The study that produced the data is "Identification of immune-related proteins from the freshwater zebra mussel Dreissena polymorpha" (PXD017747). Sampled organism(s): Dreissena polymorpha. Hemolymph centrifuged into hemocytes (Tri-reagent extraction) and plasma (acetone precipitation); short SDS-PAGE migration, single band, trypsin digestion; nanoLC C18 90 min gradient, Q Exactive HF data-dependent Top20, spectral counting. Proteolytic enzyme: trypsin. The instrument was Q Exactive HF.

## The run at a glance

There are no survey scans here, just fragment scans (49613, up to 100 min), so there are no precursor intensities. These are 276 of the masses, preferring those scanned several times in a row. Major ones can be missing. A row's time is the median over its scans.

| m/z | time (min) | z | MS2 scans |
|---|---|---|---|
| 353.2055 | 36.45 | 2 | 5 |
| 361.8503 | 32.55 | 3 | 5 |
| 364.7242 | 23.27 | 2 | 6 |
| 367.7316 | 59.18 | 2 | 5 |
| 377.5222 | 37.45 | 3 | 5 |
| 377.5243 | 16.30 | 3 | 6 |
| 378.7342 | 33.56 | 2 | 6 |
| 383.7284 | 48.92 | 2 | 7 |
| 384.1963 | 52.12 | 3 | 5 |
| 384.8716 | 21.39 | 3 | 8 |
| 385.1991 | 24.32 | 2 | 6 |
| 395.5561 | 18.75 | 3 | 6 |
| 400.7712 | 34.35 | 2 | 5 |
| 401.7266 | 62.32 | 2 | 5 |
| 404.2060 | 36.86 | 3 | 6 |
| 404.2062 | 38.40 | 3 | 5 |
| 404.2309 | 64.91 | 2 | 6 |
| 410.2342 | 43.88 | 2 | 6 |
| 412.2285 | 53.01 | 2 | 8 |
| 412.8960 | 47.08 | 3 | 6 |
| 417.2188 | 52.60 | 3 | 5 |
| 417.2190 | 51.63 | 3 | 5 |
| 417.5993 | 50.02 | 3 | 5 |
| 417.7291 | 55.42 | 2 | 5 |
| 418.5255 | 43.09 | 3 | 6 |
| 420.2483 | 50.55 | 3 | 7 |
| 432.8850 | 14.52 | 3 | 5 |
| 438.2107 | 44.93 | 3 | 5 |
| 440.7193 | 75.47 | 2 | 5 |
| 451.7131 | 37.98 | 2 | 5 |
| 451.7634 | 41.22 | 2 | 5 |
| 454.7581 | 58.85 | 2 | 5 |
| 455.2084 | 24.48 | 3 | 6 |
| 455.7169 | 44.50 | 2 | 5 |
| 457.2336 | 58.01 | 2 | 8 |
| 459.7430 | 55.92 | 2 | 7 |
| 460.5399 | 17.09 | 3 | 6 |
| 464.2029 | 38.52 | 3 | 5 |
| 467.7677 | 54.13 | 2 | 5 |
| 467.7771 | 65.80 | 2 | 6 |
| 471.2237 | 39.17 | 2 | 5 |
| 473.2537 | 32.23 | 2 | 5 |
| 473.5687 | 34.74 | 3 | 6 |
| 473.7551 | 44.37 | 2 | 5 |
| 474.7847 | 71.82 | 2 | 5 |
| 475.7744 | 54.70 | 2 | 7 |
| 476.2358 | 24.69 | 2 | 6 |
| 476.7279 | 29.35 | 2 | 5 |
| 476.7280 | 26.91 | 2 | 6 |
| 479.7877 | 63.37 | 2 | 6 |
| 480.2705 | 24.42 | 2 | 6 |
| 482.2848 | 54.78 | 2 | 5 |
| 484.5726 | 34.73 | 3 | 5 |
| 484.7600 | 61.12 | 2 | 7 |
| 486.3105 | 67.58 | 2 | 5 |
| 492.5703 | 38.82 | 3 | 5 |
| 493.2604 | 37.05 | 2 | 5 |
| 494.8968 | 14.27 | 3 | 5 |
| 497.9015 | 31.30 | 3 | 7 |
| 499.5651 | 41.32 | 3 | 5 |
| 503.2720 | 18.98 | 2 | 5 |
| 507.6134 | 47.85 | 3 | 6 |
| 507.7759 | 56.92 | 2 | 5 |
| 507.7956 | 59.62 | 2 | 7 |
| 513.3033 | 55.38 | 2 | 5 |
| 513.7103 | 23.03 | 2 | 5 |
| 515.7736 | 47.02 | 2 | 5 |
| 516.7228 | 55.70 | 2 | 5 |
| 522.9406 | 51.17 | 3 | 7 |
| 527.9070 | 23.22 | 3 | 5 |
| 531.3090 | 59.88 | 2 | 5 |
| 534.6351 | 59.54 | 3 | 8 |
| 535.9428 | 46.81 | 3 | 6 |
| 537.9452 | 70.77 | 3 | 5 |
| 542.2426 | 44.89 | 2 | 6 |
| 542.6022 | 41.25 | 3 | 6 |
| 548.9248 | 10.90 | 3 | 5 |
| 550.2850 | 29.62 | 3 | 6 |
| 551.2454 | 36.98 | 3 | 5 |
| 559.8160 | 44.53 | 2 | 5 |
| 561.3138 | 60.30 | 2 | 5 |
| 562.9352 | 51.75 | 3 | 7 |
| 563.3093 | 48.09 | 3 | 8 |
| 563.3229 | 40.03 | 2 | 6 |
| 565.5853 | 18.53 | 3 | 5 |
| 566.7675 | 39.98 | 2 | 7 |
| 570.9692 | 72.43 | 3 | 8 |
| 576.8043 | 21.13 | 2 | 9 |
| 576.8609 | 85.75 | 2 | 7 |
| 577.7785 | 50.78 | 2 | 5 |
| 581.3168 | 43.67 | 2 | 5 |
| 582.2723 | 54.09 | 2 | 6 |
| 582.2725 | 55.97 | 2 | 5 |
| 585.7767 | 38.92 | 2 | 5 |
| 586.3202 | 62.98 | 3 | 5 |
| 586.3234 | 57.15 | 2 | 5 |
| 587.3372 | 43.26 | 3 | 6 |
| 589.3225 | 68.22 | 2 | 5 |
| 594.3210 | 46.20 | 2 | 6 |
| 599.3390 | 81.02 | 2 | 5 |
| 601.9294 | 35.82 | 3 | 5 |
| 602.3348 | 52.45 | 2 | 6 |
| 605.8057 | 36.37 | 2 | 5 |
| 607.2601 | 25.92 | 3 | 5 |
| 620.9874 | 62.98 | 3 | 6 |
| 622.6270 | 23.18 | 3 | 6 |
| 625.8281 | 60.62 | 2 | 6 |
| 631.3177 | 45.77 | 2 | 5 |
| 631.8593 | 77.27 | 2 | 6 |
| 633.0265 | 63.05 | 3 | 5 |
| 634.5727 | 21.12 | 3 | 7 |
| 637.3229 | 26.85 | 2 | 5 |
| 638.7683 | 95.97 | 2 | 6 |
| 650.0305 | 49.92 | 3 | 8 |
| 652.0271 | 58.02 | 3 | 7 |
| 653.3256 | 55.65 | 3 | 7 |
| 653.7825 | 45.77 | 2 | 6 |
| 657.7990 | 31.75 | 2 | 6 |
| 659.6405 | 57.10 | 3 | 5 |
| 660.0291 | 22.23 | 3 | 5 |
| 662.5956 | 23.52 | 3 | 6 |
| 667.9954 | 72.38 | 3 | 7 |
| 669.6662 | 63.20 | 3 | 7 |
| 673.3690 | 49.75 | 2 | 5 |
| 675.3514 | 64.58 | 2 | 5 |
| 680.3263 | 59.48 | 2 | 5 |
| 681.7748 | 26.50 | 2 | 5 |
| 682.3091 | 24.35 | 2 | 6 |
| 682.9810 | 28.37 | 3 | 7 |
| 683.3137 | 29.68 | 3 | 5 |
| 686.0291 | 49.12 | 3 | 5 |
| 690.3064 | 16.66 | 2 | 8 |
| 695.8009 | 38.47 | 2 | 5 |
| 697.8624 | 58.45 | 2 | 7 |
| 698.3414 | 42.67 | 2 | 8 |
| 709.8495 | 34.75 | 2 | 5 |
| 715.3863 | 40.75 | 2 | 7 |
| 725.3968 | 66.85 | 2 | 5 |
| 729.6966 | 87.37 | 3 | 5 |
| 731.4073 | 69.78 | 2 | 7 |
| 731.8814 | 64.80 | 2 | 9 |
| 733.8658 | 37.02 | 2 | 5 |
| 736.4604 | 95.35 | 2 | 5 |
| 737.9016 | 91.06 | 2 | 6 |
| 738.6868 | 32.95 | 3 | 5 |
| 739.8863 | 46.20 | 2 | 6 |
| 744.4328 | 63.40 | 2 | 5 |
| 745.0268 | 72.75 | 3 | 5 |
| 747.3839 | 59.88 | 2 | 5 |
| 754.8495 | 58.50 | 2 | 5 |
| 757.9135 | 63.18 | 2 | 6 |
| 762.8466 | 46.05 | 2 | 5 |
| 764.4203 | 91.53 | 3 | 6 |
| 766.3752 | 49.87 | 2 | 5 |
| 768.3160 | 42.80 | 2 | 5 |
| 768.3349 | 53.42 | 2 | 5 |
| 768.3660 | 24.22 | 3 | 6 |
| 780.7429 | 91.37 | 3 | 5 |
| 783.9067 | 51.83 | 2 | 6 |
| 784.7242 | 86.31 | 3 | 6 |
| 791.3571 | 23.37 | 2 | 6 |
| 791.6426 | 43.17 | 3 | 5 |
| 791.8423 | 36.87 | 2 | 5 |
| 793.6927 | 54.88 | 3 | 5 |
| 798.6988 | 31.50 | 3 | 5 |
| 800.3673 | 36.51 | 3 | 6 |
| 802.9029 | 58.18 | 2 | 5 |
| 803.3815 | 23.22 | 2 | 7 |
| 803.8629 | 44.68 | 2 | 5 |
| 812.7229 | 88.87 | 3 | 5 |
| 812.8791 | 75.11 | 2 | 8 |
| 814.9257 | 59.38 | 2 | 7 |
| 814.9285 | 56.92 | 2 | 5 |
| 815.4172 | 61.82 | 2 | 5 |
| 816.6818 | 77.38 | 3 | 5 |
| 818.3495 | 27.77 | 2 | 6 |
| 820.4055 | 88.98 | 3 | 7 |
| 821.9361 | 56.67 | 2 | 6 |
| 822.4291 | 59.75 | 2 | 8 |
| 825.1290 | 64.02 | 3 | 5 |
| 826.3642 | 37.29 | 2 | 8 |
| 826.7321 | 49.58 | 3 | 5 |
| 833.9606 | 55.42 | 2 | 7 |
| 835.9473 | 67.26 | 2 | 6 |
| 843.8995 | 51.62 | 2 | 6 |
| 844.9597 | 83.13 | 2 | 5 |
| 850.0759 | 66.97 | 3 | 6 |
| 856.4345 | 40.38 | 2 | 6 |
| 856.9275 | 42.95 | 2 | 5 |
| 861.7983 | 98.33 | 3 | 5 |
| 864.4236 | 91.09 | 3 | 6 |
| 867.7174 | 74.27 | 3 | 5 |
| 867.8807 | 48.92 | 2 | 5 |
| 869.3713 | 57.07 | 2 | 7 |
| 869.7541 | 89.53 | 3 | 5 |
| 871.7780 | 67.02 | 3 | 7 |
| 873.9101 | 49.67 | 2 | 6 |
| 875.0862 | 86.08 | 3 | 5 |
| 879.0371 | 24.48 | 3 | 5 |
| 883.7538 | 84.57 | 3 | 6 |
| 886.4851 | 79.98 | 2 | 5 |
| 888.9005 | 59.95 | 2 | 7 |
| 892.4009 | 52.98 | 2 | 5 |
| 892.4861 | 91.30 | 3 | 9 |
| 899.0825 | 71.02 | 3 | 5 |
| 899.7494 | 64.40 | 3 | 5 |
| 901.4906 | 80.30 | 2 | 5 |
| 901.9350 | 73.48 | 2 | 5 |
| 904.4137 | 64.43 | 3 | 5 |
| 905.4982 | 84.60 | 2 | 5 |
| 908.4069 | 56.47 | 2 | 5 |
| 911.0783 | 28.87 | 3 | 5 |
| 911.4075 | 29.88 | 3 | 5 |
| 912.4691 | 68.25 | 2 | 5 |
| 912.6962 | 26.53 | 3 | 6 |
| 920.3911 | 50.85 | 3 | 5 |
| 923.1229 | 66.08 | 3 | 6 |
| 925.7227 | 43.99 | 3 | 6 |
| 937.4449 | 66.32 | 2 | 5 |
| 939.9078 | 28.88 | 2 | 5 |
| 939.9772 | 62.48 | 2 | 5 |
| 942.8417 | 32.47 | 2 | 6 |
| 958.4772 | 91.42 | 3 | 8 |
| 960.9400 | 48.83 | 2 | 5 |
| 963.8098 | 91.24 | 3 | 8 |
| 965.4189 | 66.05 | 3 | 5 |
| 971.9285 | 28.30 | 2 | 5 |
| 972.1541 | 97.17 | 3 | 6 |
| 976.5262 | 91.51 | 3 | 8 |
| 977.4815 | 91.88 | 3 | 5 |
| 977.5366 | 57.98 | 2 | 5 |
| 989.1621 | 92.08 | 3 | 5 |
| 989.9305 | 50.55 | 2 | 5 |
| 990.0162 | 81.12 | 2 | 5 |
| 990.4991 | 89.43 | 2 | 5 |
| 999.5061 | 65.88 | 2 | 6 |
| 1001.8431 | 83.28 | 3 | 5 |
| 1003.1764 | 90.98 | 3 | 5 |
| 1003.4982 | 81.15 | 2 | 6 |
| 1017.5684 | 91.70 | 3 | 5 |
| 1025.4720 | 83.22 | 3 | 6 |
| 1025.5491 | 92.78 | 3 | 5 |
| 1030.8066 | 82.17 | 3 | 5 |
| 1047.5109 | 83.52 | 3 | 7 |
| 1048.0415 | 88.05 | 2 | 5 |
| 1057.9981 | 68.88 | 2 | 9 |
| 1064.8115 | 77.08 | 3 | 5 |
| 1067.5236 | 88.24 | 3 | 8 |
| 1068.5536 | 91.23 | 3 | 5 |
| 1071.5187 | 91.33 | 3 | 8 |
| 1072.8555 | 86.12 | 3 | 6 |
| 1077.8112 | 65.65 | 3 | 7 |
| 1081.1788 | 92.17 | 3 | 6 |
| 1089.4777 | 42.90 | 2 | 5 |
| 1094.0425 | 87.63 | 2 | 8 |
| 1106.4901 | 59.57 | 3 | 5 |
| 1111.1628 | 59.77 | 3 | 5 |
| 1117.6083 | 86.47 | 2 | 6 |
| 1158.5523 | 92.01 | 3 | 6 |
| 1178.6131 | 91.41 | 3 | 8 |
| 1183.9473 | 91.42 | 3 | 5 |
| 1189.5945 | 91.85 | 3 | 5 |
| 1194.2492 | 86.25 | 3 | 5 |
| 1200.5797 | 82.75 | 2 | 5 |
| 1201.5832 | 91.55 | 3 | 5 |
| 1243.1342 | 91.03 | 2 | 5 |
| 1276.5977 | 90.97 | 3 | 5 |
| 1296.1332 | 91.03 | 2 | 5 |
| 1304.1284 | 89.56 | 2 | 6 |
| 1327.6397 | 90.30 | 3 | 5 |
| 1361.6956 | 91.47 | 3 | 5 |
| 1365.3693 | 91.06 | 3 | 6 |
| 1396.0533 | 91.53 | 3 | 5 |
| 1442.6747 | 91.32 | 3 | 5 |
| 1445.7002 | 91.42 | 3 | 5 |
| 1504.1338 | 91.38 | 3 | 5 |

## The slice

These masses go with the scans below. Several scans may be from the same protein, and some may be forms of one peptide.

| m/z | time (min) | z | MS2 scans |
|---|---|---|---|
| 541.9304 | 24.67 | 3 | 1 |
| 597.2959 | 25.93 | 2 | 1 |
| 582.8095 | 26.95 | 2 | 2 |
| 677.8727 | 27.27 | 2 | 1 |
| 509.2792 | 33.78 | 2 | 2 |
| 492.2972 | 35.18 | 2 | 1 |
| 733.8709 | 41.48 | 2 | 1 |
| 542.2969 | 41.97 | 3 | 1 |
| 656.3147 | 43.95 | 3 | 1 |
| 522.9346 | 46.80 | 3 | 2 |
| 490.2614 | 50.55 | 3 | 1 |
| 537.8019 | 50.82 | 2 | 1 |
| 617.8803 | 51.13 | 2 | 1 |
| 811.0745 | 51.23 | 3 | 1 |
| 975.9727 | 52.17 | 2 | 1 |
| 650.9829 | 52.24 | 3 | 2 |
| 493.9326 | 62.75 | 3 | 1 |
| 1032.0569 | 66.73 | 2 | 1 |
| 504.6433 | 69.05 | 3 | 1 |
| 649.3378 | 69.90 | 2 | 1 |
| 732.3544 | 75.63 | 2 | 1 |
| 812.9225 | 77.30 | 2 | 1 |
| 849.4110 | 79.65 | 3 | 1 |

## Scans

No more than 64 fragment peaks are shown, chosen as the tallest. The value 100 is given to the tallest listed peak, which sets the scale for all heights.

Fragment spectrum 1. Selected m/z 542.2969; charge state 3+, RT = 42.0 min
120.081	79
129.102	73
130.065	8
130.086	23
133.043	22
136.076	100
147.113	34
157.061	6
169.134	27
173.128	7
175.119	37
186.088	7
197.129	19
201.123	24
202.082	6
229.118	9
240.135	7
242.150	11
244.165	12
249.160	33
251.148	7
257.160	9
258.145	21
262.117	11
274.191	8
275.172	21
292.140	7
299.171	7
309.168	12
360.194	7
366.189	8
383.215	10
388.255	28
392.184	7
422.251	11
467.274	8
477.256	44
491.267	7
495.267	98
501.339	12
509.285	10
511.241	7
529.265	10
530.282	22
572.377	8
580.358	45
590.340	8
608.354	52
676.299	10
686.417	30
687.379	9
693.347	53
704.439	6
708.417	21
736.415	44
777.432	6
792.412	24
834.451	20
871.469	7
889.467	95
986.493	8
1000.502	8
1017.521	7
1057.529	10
Identified fragments:
mz,ion
120.081,immonium F
136.076,immonium Y
169.134,internal PV-28
173.128,internal SI-28
175.119,y1
197.129,internal PV
201.123,internal SI
242.150,internal IQ
360.194,b7-17^2+
366.189,y3-17
383.215,y3
467.274,a5
477.256,b5-18
495.267,b5
530.282,y4
580.358,a6
590.340,b6-18
608.354,b6
693.347,y5
708.417,a7
736.415,b7
792.412,y6
889.467,y7
1000.502,y8-17
1017.521,y8
Likeliest peptide: RGPPSIQPVYFHAR (secure)

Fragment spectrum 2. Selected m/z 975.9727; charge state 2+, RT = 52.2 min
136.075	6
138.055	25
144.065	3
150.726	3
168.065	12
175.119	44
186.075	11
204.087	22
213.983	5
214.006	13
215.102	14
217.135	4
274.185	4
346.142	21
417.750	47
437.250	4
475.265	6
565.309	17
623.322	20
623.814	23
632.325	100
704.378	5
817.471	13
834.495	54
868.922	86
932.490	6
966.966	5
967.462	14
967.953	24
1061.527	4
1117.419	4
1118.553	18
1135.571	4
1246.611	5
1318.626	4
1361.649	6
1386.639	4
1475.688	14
Identified fragments:
mz,ion
136.075,immonium Y
175.119,y1
215.102,b2
274.185,y2
346.142,b3
437.250,y3
475.265,y8^2+
565.309,y5
623.322,y11-18^2+
623.814,y11-17^2+
632.325,y11^2+
704.378,y6-17
817.471,y7-17
834.495,y7
868.922,y15^2+
932.490,y8-17
966.966,p-18^2+
967.462,p-17^2+
1061.527,y9-17
1118.553,y10-17
1246.611,y11-17
1361.649,y12-17
1386.639,b12
1475.688,y13-17
Likeliest peptide: VDMINDQGEDIRGAYVR (secure)

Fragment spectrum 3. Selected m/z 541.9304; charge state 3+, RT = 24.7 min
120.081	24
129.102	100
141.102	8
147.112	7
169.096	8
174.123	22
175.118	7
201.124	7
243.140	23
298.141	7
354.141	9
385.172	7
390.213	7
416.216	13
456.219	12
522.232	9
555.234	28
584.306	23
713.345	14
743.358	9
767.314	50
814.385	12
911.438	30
Identified fragments:
mz,ion
129.102,y1-18
147.112,y1
298.141,internal PAE
354.141,internal TDH
385.172,internal AESP
390.213,y3
416.216,b4
456.219,y8^2+
522.232,internal PATDH
584.306,b6
713.345,b7
743.358,y6
814.385,y7
911.438,y8
Likeliest peptide: KAESPAEPATDHWGK (secure)

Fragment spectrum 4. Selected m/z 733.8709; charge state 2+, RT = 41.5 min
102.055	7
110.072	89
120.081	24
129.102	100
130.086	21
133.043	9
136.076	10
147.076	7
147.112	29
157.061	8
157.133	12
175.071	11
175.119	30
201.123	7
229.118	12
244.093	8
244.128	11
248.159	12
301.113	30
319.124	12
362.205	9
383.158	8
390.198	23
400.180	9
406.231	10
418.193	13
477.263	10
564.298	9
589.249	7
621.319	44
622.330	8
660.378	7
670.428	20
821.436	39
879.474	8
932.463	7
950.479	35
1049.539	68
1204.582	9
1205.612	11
Identified fragments:
mz,ion
102.055,immonium E
129.102,y1-18
130.086,y1-17
147.076,a2
147.112,y1
157.061,b2-18
175.071,b2
201.123,internal SL
229.118,internal VE
244.093,b3-18
244.128,internal SGV
248.159,y2
301.113,b4-18
319.124,b4
390.198,a5
400.180,b5-18
406.231,y4
418.193,b5
477.263,y5
564.298,y6
621.319,y7
821.436,y9
932.463,y10-18
950.479,y10
1049.539,y11
Likeliest peptide: SSSGVVESLGSASATK (secure)

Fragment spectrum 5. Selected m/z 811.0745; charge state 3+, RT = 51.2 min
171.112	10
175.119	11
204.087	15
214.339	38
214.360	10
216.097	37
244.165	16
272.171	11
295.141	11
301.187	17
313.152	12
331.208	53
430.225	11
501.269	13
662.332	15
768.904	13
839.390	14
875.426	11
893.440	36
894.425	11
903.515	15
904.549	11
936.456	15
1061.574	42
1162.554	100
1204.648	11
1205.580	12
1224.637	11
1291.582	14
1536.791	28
Identified fragments:
mz,ion
313.152,b3-18
501.269,b5
662.332,y6
768.904,y14^2+
875.426,b9-18
893.440,b9
903.515,y8
1061.574,y10
1205.580,b12
1224.637,y11
1536.791,y14
Likeliest peptide: KSDAVSFGTPSQYSALKEGESIK picked at isotope +2 (probable)

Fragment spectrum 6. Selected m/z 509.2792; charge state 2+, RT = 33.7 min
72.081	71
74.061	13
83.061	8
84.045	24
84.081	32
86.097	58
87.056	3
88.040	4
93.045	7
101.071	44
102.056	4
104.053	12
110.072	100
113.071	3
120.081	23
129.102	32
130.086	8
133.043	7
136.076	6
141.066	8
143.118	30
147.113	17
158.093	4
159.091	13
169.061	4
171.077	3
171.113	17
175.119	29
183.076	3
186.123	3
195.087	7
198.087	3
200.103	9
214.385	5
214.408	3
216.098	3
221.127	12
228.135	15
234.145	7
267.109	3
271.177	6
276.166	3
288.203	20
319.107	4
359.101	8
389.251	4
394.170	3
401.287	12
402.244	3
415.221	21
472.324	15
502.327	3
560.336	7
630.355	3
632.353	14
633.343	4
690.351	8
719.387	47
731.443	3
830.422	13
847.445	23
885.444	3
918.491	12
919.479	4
Identified fragments:
mz,ion
72.081,immonium V
84.045,immonium Q-17
86.097,immonium L/I
101.071,immonium Q
133.043,immonium C(cam)
143.118,a2
158.093,y1-17
171.113,b2
175.119,y1
198.087,internal QS-18
200.103,internal AQ
216.098,internal QS
271.177,a3
288.203,y2
319.107,internal SC[Carbamidomethyl]A
401.287,y3
415.221,y7-18^2+
472.324,y4
632.353,y5
719.387,y6
830.422,y7-17
847.445,y7
918.491,y8
Likeliest peptide: VAQSC[Carbamidomethyl]AILR (secure)

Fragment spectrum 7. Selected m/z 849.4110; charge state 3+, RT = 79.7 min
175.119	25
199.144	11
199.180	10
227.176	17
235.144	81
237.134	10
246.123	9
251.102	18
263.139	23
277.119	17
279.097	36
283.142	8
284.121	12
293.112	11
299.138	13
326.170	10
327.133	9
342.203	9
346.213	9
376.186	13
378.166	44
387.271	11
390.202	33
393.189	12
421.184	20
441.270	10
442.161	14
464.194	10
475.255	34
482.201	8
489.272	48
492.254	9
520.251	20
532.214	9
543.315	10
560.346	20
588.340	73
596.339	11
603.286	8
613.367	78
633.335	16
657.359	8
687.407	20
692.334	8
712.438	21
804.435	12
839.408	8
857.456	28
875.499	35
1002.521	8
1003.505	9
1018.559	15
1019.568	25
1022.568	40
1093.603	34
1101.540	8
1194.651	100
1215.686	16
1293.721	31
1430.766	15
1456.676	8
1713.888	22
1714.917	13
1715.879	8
Identified fragments:
mz,ion
175.119,y1
235.144,a2
237.134,internal HV
251.102,internal YD-28
263.139,b2
279.097,internal YD
284.121,internal PAD
293.112,internal YE
299.138,internal YY-28
326.170,internal VPE
327.133,internal YY
342.203,internal EVL
378.166,b3
387.271,y3
421.184,internal PADH
442.161,internal YDY
520.251,internal PADHV
596.339,y5-17
613.367,y5
712.438,y6
857.456,y15^2+
875.499,y7
1003.505,y17^2+
1022.568,y8
1093.603,y9
1194.651,y10
1293.721,y11
1713.888,y15
Likeliest peptide: VYDYYEPADHVTAFYVPEVLR (secure)

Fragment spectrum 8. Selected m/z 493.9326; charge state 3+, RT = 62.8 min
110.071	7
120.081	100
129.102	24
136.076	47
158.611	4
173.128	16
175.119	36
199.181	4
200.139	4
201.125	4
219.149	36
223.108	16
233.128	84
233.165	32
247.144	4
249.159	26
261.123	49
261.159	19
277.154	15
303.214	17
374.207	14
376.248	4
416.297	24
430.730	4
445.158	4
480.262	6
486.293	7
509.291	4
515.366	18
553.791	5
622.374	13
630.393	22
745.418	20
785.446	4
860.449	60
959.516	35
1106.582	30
Identified fragments:
mz,ion
120.081,immonium F
136.076,immonium Y
175.119,y1
200.139,y3-17^2+
219.149,internal FV-28
233.128,a2
233.165,internal IF-28
247.144,internal FV
249.159,internal YI-28
261.123,b2
261.159,internal IF
277.154,internal YI
303.214,y2
374.207,b3
416.297,y3
430.730,y7^2+
445.158,internal VDDD
480.262,y8^2+
515.366,y4
553.791,y9^2+
630.393,y5
745.418,y6
860.449,y7
959.516,y8
1106.582,y9
Likeliest peptide: PYIFVDDDVIKR (secure)

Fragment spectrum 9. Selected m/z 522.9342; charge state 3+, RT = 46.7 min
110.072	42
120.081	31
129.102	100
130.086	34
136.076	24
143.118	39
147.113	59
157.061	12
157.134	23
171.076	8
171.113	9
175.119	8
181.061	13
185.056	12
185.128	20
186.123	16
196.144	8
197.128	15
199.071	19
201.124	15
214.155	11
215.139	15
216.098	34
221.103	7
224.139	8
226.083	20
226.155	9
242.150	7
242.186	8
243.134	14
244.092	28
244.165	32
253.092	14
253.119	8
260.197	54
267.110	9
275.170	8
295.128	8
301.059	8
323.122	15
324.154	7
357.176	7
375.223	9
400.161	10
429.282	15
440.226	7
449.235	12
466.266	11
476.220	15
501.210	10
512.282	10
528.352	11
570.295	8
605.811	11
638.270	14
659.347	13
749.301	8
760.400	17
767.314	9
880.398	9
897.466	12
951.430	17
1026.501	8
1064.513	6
Identified fragments:
mz,ion
129.102,y1-18
130.086,y1-17
147.113,y1
216.098,a2
226.083,b2-18
242.186,y2-18
244.092,b2
260.197,y2
357.176,b3
440.226,y7-18^2+
449.235,y7^2+
570.295,y9^2+
605.811,y10^2+
897.466,y7
1026.501,y8
Likeliest peptide: NELALETLLKEIK, carrying an iron(III) ion in place of three protons (+52.911 Da) at an undetermined site (probable)

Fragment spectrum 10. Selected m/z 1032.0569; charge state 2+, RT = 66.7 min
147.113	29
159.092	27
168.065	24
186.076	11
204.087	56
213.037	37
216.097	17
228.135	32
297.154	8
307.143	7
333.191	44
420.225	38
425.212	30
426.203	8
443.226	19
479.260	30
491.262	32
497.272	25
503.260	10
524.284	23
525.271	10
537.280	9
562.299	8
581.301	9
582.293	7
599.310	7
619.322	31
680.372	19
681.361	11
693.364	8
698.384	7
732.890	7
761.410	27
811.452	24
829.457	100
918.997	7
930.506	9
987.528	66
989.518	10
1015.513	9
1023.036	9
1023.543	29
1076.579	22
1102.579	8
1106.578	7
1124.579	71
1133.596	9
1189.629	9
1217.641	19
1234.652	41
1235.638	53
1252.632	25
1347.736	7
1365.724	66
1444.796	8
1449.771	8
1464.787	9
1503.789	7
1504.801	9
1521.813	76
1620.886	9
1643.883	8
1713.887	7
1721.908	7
Identified fragments:
mz,ion
147.113,y1
159.092,immonium W
216.097,internal NT
228.135,b3
333.191,y2
420.225,y3
425.212,b5-18
426.203,b5-17
443.226,b5
491.262,y4
497.272,internal PLGAAS
524.284,b6-18
525.271,b6-17
562.299,y5
581.301,b7-18
582.293,b7-17
599.310,b7
619.322,y6
680.372,b8-18
681.361,b8-17
698.384,b8
732.890,y14^2+
761.410,y15^2+
811.452,b9
829.457,y8
930.506,y9
987.528,y10
1023.036,p-18^2+
1023.543,p-17^2+
1076.579,b11
1106.578,y11-18
1124.579,y11
1133.596,b12
1217.641,b13-17
1234.652,b13
1235.638,y12-17
1252.632,y12
1347.736,y13-18
1365.724,y13
1444.796,b15
1464.787,y14
1503.789,y15-18
1504.801,y15-17
1521.813,y15
1620.886,y16
1643.883,b18
1713.887,b19-17
1721.908,y17
Likeliest peptide: GGINTVGVLQHGTPLGAASWK (secure)

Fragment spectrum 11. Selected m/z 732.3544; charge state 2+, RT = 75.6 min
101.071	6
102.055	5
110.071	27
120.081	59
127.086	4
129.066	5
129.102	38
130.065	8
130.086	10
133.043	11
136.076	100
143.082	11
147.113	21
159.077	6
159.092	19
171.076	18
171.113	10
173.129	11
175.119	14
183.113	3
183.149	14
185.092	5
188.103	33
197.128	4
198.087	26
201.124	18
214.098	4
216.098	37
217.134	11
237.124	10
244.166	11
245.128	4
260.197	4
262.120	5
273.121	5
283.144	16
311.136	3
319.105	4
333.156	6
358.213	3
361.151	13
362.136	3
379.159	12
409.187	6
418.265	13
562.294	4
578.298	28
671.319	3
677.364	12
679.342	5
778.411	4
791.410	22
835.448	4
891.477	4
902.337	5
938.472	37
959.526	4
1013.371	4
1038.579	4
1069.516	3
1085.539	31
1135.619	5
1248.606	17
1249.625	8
Identified fragments:
mz,ion
120.081,immonium F
129.102,y1-18
130.086,y1-17
133.043,immonium C(cam)
136.076,immonium Y
147.113,y1
159.077,internal SA
188.103,a2
198.087,b2-18
216.098,b2
260.197,y2
262.120,internal FN
283.144,internal YF-28
311.136,internal YF
319.105,internal C[Carbamidomethyl]SA
361.151,b3-18
362.136,b3-17
379.159,b3
409.187,internal FFN
418.265,y4
578.298,y5
677.364,y6
791.410,y7
938.472,y8
1085.539,y9
1248.606,y10
Likeliest peptide: NTYFFNVC[Carbamidomethyl]SALK (secure)

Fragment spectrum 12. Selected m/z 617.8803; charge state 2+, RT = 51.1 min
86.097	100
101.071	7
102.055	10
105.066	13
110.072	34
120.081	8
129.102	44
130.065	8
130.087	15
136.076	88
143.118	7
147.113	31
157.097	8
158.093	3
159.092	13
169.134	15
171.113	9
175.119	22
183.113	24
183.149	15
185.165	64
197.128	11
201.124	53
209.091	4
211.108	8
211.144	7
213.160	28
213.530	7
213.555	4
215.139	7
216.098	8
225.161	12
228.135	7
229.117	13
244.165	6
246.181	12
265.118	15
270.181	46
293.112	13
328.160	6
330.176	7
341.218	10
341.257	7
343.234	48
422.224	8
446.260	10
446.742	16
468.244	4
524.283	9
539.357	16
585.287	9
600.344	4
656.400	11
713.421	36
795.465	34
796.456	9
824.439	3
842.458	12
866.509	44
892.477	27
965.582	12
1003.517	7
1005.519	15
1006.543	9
Identified fragments:
mz,ion
86.097,immonium L/I
101.071,immonium Q
129.102,a2
130.087,y1-17
147.113,y1
157.097,b2
228.135,internal VAG
246.181,y2
270.181,b3
328.160,internal AGAQ
341.218,internal GLVA
343.234,y3
539.357,y5
795.465,y8
866.509,y9
965.582,y10
Likeliest peptide: VGLVAGAQPVPVK (secure)

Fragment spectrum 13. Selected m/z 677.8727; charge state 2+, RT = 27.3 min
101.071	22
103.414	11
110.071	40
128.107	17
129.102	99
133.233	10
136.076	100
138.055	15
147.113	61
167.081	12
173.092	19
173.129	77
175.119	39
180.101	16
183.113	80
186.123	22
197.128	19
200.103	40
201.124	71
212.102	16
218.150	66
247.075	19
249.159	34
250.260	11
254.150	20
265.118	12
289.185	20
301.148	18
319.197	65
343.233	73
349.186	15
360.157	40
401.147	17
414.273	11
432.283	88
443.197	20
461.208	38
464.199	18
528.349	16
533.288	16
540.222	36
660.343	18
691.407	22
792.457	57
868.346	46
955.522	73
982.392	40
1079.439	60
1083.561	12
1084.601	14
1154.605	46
Identified fragments:
mz,ion
101.071,immonium Q
129.102,y1-18
136.076,immonium Y
147.113,y1
173.129,a2
183.113,b2-18
201.124,b2
254.150,b3-18
301.148,internal TAQ
343.233,y3
349.186,internal YGK
528.349,y5
533.288,y9-18^2+
691.407,y6
792.457,y7
955.522,y8
1154.605,y10
Likeliest peptide: VTAQYTYGKPVK (secure)

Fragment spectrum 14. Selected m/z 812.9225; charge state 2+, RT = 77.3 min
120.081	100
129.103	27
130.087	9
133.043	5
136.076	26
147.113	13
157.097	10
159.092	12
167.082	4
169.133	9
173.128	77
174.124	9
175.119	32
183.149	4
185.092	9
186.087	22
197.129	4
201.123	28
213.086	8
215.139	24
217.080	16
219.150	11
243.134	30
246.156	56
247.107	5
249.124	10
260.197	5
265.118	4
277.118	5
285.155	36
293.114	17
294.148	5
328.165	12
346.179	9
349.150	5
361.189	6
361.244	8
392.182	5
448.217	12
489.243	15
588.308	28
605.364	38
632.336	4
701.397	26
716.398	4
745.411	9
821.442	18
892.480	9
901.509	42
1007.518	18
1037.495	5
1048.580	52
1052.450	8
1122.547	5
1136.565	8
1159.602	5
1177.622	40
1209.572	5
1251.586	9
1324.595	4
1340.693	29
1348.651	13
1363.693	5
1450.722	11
Identified fragments:
mz,ion
120.081,immonium F
129.103,a2
136.076,immonium Y
157.097,b2
173.128,internal SL-28
175.119,y1
186.087,internal GQ
201.123,internal SL
246.156,y2
249.124,internal EF-28
265.118,internal YE-28
277.118,internal EF
285.155,b3
293.114,internal YE
349.150,internal GQY
361.189,y3
448.217,b4
489.243,y4
588.308,y5
701.397,y6
901.509,y8
1048.580,y9
1159.602,y10-18
1177.622,y10
1340.693,y11
1450.722,b13
Likeliest peptide: VGQYEFSLLVQDAR (secure)

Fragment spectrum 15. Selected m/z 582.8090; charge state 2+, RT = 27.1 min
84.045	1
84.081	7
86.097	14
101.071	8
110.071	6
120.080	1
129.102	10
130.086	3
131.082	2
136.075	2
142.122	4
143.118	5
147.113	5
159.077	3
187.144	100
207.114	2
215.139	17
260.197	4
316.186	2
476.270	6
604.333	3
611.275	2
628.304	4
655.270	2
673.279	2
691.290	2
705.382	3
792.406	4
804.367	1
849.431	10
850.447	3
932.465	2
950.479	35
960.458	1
Identified fragments:
mz,ion
84.045,immonium E-18
84.081,immonium K-17
86.097,immonium L/I
101.071,immonium Q
129.102,y1-18
130.086,y1-17
131.082,internal TG-28
147.113,y1
159.077,internal TG
187.144,a2
215.139,b2
260.197,y2
316.186,b3
476.270,y4
604.333,y5
705.382,y6
792.406,y7
849.431,y8
932.465,y9-18
950.479,y9
Likeliest peptide: TITGSTQSEIK (favoured)

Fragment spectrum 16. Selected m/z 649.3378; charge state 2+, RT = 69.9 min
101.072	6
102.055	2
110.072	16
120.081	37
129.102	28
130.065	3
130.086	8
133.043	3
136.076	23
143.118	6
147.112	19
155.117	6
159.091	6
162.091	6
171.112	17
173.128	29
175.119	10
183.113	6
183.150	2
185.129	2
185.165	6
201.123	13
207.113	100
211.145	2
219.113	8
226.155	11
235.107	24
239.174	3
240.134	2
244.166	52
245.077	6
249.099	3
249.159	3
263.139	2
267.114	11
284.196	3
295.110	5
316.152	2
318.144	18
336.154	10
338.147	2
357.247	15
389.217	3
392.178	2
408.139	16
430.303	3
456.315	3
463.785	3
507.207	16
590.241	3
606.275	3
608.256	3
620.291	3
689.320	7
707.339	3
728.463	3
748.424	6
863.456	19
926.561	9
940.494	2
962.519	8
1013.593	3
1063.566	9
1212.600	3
Identified fragments:
mz,ion
102.055,immonium E
120.081,immonium F
129.102,y1-18
130.086,y1-17
136.076,immonium Y
147.112,y1
173.128,internal TV-28
183.113,internal TV-18
183.150,internal LP-28
201.123,internal TV
207.113,a2
211.145,internal LP
226.155,y2-18
235.107,b2
244.166,y2
245.077,internal DE
263.139,internal YV
316.152,internal TVD
318.144,b3-18
336.154,b3
357.247,y3
392.178,internal EYV
408.139,internal DEY
456.315,y4
507.207,internal VDEY
748.424,y6
863.456,y7
962.519,y8
1063.566,y9
Likeliest peptide: SFTVDEYVLPK (secure)

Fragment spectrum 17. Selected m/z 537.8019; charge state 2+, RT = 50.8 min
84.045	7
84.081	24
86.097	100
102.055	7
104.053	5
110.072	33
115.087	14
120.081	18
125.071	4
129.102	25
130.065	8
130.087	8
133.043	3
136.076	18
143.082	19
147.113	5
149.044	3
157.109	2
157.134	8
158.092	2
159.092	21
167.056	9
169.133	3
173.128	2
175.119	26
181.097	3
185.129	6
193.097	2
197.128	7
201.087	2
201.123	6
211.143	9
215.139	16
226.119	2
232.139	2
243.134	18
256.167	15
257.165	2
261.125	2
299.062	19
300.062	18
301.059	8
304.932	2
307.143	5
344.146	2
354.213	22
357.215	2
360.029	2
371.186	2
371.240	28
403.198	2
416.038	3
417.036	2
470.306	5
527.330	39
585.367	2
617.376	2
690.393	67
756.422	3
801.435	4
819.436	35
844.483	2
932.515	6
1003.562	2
Identified fragments:
mz,ion
84.045,immonium E-18
86.097,immonium L/I
102.055,immonium E
115.087,a2
125.071,b2-18
136.076,immonium Y
143.082,b2
157.109,y1-18
157.134,internal AL-28
158.092,y1-17
169.133,internal VP-28
175.119,y1
185.129,internal AL
197.128,internal VP
215.139,internal LE-28
243.134,internal LE
256.167,b3
354.213,y3-17
371.240,y3
470.306,y4
527.330,y5
690.393,y6
819.436,y7
932.515,y8
1003.562,y9
Likeliest peptide: AALEYGVPVR (secure)

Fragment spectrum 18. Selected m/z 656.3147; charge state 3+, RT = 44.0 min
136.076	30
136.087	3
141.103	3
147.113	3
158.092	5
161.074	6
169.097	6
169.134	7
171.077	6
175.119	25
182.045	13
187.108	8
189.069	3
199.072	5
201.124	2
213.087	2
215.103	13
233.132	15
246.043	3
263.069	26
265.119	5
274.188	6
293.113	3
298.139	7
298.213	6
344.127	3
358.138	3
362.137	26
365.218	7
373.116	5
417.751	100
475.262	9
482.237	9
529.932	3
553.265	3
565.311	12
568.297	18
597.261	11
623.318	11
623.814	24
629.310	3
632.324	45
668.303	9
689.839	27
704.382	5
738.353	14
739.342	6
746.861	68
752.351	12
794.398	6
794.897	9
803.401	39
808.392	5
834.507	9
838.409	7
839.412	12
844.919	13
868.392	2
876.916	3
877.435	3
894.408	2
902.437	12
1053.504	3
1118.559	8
Against scan 2, this peptide measures about 15.99 Da heavier. Recurring here: that scan's b2, y1, y2, y5, y8^2+ and y11^2+. Shifted by that mass, divided by the ion's charge: scan 2's b3 to 362.137, y15^2+ to 876.916.
Identified fragments:
mz,ion
136.076,immonium Y
158.092,y1-17
175.119,y1
187.108,a2
215.103,b2
263.069,internal DM[Oxidation]
274.188,y2
298.139,b3-64
344.127,b3-18
358.138,internal NDQ
362.137,b3
417.751,y7^2+
475.262,y8^2+
565.311,y5
568.297,y10^2+
623.318,y11-18^2+
623.814,y11-17^2+
632.324,y11^2+
689.839,y12^2+
704.382,y6-17
738.353,y13-17^2+
746.861,y13^2+
794.398,y14-18^2+
794.897,y14-17^2+
803.401,y14^2+
844.919,y15-64^2+
876.916,y15^2+
1118.559,y10-17
Likeliest peptide: VDM[Oxidation]INDQGEDIRGAYVR (secure)

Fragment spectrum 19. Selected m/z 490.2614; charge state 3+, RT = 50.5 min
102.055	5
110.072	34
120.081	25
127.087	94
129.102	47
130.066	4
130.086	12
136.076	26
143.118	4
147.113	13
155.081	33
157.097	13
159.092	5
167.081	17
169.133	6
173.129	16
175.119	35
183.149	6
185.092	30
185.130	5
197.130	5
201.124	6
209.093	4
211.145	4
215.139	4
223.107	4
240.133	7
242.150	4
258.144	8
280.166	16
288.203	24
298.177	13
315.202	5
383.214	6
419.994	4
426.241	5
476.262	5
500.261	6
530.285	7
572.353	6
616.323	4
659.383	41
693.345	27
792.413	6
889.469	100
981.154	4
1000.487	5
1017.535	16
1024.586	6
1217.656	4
Relative to scan 1, this peptide measures about 156.11 Da lighter. The peaks in common include scan 1's y1, y3, y4, y5, y6, y7 and y8.
Identified fragments:
mz,ion
110.072,immonium H
120.081,immonium F
127.087,a2
136.076,immonium Y
155.081,b2
157.097,internal PS-28
167.081,internal PS-18
169.133,internal PV-28
173.129,internal SI-28
175.119,y1
185.092,internal PS
197.130,internal PV
201.124,internal SI
242.150,internal IQ
280.166,internal PSI-18
298.177,internal PSI
383.214,y3
530.285,y4
693.345,y5
792.413,y6
889.469,y7
1000.487,y8-17
1017.535,y8
1217.656,y10
Likeliest peptide: GPPSIQPVYFHAR (secure)

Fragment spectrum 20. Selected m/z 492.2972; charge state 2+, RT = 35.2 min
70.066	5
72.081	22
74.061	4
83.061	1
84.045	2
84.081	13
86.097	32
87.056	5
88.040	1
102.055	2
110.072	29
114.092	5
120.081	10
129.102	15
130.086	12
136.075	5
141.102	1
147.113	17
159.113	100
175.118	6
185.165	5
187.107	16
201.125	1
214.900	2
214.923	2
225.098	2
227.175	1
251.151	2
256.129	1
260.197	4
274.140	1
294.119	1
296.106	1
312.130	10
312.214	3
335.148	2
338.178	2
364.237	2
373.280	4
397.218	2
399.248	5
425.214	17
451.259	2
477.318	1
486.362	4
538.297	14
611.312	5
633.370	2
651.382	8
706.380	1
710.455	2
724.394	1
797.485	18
Identified fragments:
mz,ion
72.081,immonium V
84.081,immonium K-17
86.097,immonium L/I
110.072,immonium H
129.102,y1-18
130.086,y1-17
147.113,y1
159.113,a2
187.107,b2
225.098,internal SH
227.175,internal LL
251.151,internal HL
256.129,b3-18
260.197,y2
274.140,b3
294.119,internal SSH-18
312.130,internal SSH
312.214,y5^2+
364.237,internal HLL
373.280,y3
399.248,y7^2+
425.214,internal SSHL
477.318,internal HLLL
486.362,y4
611.312,b6
706.380,b7-18
710.455,y6
724.394,b7
797.485,y7
Likeliest peptide: SVSSHLLLK (secure)

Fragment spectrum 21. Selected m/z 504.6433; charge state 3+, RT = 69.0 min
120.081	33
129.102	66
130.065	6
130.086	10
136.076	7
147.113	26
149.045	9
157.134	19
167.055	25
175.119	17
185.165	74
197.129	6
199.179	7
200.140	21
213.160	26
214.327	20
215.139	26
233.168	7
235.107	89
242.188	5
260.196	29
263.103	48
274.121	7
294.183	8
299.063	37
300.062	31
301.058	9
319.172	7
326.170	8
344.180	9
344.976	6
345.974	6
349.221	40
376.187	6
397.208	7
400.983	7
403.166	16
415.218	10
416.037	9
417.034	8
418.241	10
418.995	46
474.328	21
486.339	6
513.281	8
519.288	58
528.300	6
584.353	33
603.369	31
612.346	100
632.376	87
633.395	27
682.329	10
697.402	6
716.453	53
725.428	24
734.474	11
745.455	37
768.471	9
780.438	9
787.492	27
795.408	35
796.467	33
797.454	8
Identified fragments:
mz,ion
129.102,y1-18
130.086,y1-17
147.113,y1
185.165,a2
213.160,b2
242.188,y2-18
260.196,y2
326.170,internal LET-18
344.180,internal LET
415.218,internal ALET
474.328,y4
513.281,internal IRNE
584.353,a5
603.369,y5
612.346,b5
716.453,y6
725.428,b6
768.471,a7
787.492,y7
796.467,b7
Likeliest peptide: VIRNELALETLLK (secure)

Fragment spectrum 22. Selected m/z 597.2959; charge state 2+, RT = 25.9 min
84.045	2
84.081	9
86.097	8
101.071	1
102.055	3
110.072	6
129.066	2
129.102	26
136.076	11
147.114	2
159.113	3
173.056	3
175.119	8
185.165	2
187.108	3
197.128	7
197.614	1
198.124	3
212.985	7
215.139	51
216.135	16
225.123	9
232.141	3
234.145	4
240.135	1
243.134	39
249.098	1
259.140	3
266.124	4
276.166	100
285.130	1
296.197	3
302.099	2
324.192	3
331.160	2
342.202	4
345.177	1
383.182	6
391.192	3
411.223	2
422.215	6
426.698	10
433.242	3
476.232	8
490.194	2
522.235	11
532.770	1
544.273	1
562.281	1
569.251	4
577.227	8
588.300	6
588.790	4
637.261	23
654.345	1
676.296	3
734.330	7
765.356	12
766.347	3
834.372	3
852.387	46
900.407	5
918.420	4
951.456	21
Identified fragments: -
Likeliest peptide: unknown

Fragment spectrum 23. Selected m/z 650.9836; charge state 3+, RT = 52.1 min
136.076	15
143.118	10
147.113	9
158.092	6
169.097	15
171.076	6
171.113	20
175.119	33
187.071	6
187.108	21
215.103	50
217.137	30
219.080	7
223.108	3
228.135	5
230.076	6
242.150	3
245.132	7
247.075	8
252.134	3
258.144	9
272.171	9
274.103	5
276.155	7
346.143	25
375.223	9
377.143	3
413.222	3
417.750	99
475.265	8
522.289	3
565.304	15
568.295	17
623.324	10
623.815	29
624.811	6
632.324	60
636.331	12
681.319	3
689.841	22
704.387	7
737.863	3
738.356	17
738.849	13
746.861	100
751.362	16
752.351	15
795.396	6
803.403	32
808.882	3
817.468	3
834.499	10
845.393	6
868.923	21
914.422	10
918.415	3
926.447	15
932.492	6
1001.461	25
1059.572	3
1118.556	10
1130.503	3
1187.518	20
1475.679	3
Same neutral mass as scan 2, in a different charge state and at about the same time. Shared peaks include scan 2's b2, b3, y1, y5, y7, y8^2+, y11^2+ and y15^2+.
Identified fragments:
mz,ion
136.076,immonium Y
158.092,y1-17
175.119,y1
187.071,internal GE
187.108,a2
215.103,b2
217.137,internal MI-28
219.080,internal DM-28
228.135,internal IN
230.076,internal ND
245.132,internal MI
247.075,internal DM
346.143,b3
417.750,y7^2+
475.265,y8^2+
565.304,y5
568.295,y10^2+
623.324,y11-18^2+
623.815,y11-17^2+
632.324,y11^2+
689.841,y12^2+
704.387,y6-17
737.863,y13-18^2+
746.861,y13^2+
803.403,y14^2+
817.468,y7-17
834.499,y7
868.923,y15^2+
932.492,y8-17
1118.556,y10-17
1475.679,y13-17
Likeliest peptide: VDMINDQGEDIRGAYVR (secure)

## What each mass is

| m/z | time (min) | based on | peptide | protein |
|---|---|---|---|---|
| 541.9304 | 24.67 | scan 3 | KAESPAEPATDHWGK | CD109 antigen (A0A9D4QU28) |
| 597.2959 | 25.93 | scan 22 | unassigned | - |
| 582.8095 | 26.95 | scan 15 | TITGSTQSEIK (uncertain) | - |
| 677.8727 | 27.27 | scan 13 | VTAQYTYGKPVK | CD109 antigen (A0A9D4QU28) |
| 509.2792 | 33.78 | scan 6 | VAQSC[Carbamidomethyl]AILR | glutathione transferase (A0A9D4CEL0) |
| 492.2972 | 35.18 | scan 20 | SVSSHLLLK | CD109 antigen (A0A9D4QU28) |
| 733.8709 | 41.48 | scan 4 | SSSGVVESLGSASATK | MRH domain-containing protein (A0A9D4HRB5) |
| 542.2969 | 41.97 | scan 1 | RGPPSIQPVYFHAR | C1q domain-containing protein (A0A9D4CXT3) |
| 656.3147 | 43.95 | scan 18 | VDM[Oxidation]INDQGEDIRGAYVR | glutathione transferase (A0A9D4CEL0) |
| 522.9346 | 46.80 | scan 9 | NELALETLLKEIK with an iron(III) ion in place of three protons (+52.911 Da) (unlocalised) | C1q domain-containing protein (A0A9D4CXT3) |
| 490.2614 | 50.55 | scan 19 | GPPSIQPVYFHAR | C1q domain-containing protein (A0A9D4CXT3) |
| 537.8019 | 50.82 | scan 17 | AALEYGVPVR | Calponin-homology (CH) domain-containing protein (A0A9D4HZ24) |
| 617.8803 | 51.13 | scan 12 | VGLVAGAQPVPVK | CD109 antigen (A0A9D4QU28) |
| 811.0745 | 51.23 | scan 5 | KSDAVSFGTPSQYSALKEGESIK picked at isotope +2 | MRH domain-containing protein (A0A9D4HRB5) |
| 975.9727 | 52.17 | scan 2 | VDMINDQGEDIRGAYVR | glutathione transferase (A0A9D4CEL0) |
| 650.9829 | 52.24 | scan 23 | VDMINDQGEDIRGAYVR | glutathione transferase (A0A9D4CEL0) |
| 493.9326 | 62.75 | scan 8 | PYIFVDDDVIKR | CD109 antigen (A0A9D4QU28) |
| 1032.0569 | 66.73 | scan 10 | GGINTVGVLQHGTPLGAASWK | Uncharacterized protein (A0A9D4HZQ6) |
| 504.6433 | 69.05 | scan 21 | VIRNELALETLLK | C1q domain-containing protein (A0A9D4CXT3) |
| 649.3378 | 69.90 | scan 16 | SFTVDEYVLPK | CD109 antigen (A0A9D4QU28) |
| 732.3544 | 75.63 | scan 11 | NTYFFNVC[Carbamidomethyl]SALK | MRH domain-containing protein (A0A9D4HRB5) |
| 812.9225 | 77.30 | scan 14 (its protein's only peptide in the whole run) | VGQYEFSLLVQDAR | Uncharacterized protein (A0A9D4R8D9) (rests on one peptide) |
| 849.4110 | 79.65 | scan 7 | VYDYYEPADHVTAFYVPEVLR | CD109 antigen (A0A9D4QU28) |

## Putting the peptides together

- Scans 1, 9, 19 and 21: 4 peptides of C1q domain-containing protein (DPMN_040440, A0A9D4CXT3). These scans cover residues 49-64 and 141-154 of its 276 residues.
- Scans 2, 6, 18 and 23: 2 peptides of glutathione transferase (DPMN_049577, A0A9D4CEL0). These scans cover residues 228-236 and 256-272 of its 373 residues.
- Scans 3, 7, 8, 12, 13, 16 and 20: 7 peptides of CD109 antigen (DPMN_116580, A0A9D4QU28). These scans cover residues 289-299, 321-332, 1129-1140, 1259-1273, 1456-1464 and 1494-1527 of its 1557 residues.
- Scans 4, 5 and 11: 3 peptides of MRH domain-containing protein (DPMN_052480, A0A9D4HRB5). These scans cover residues 455-477, 564-575 and 593-608 of its 971 residues.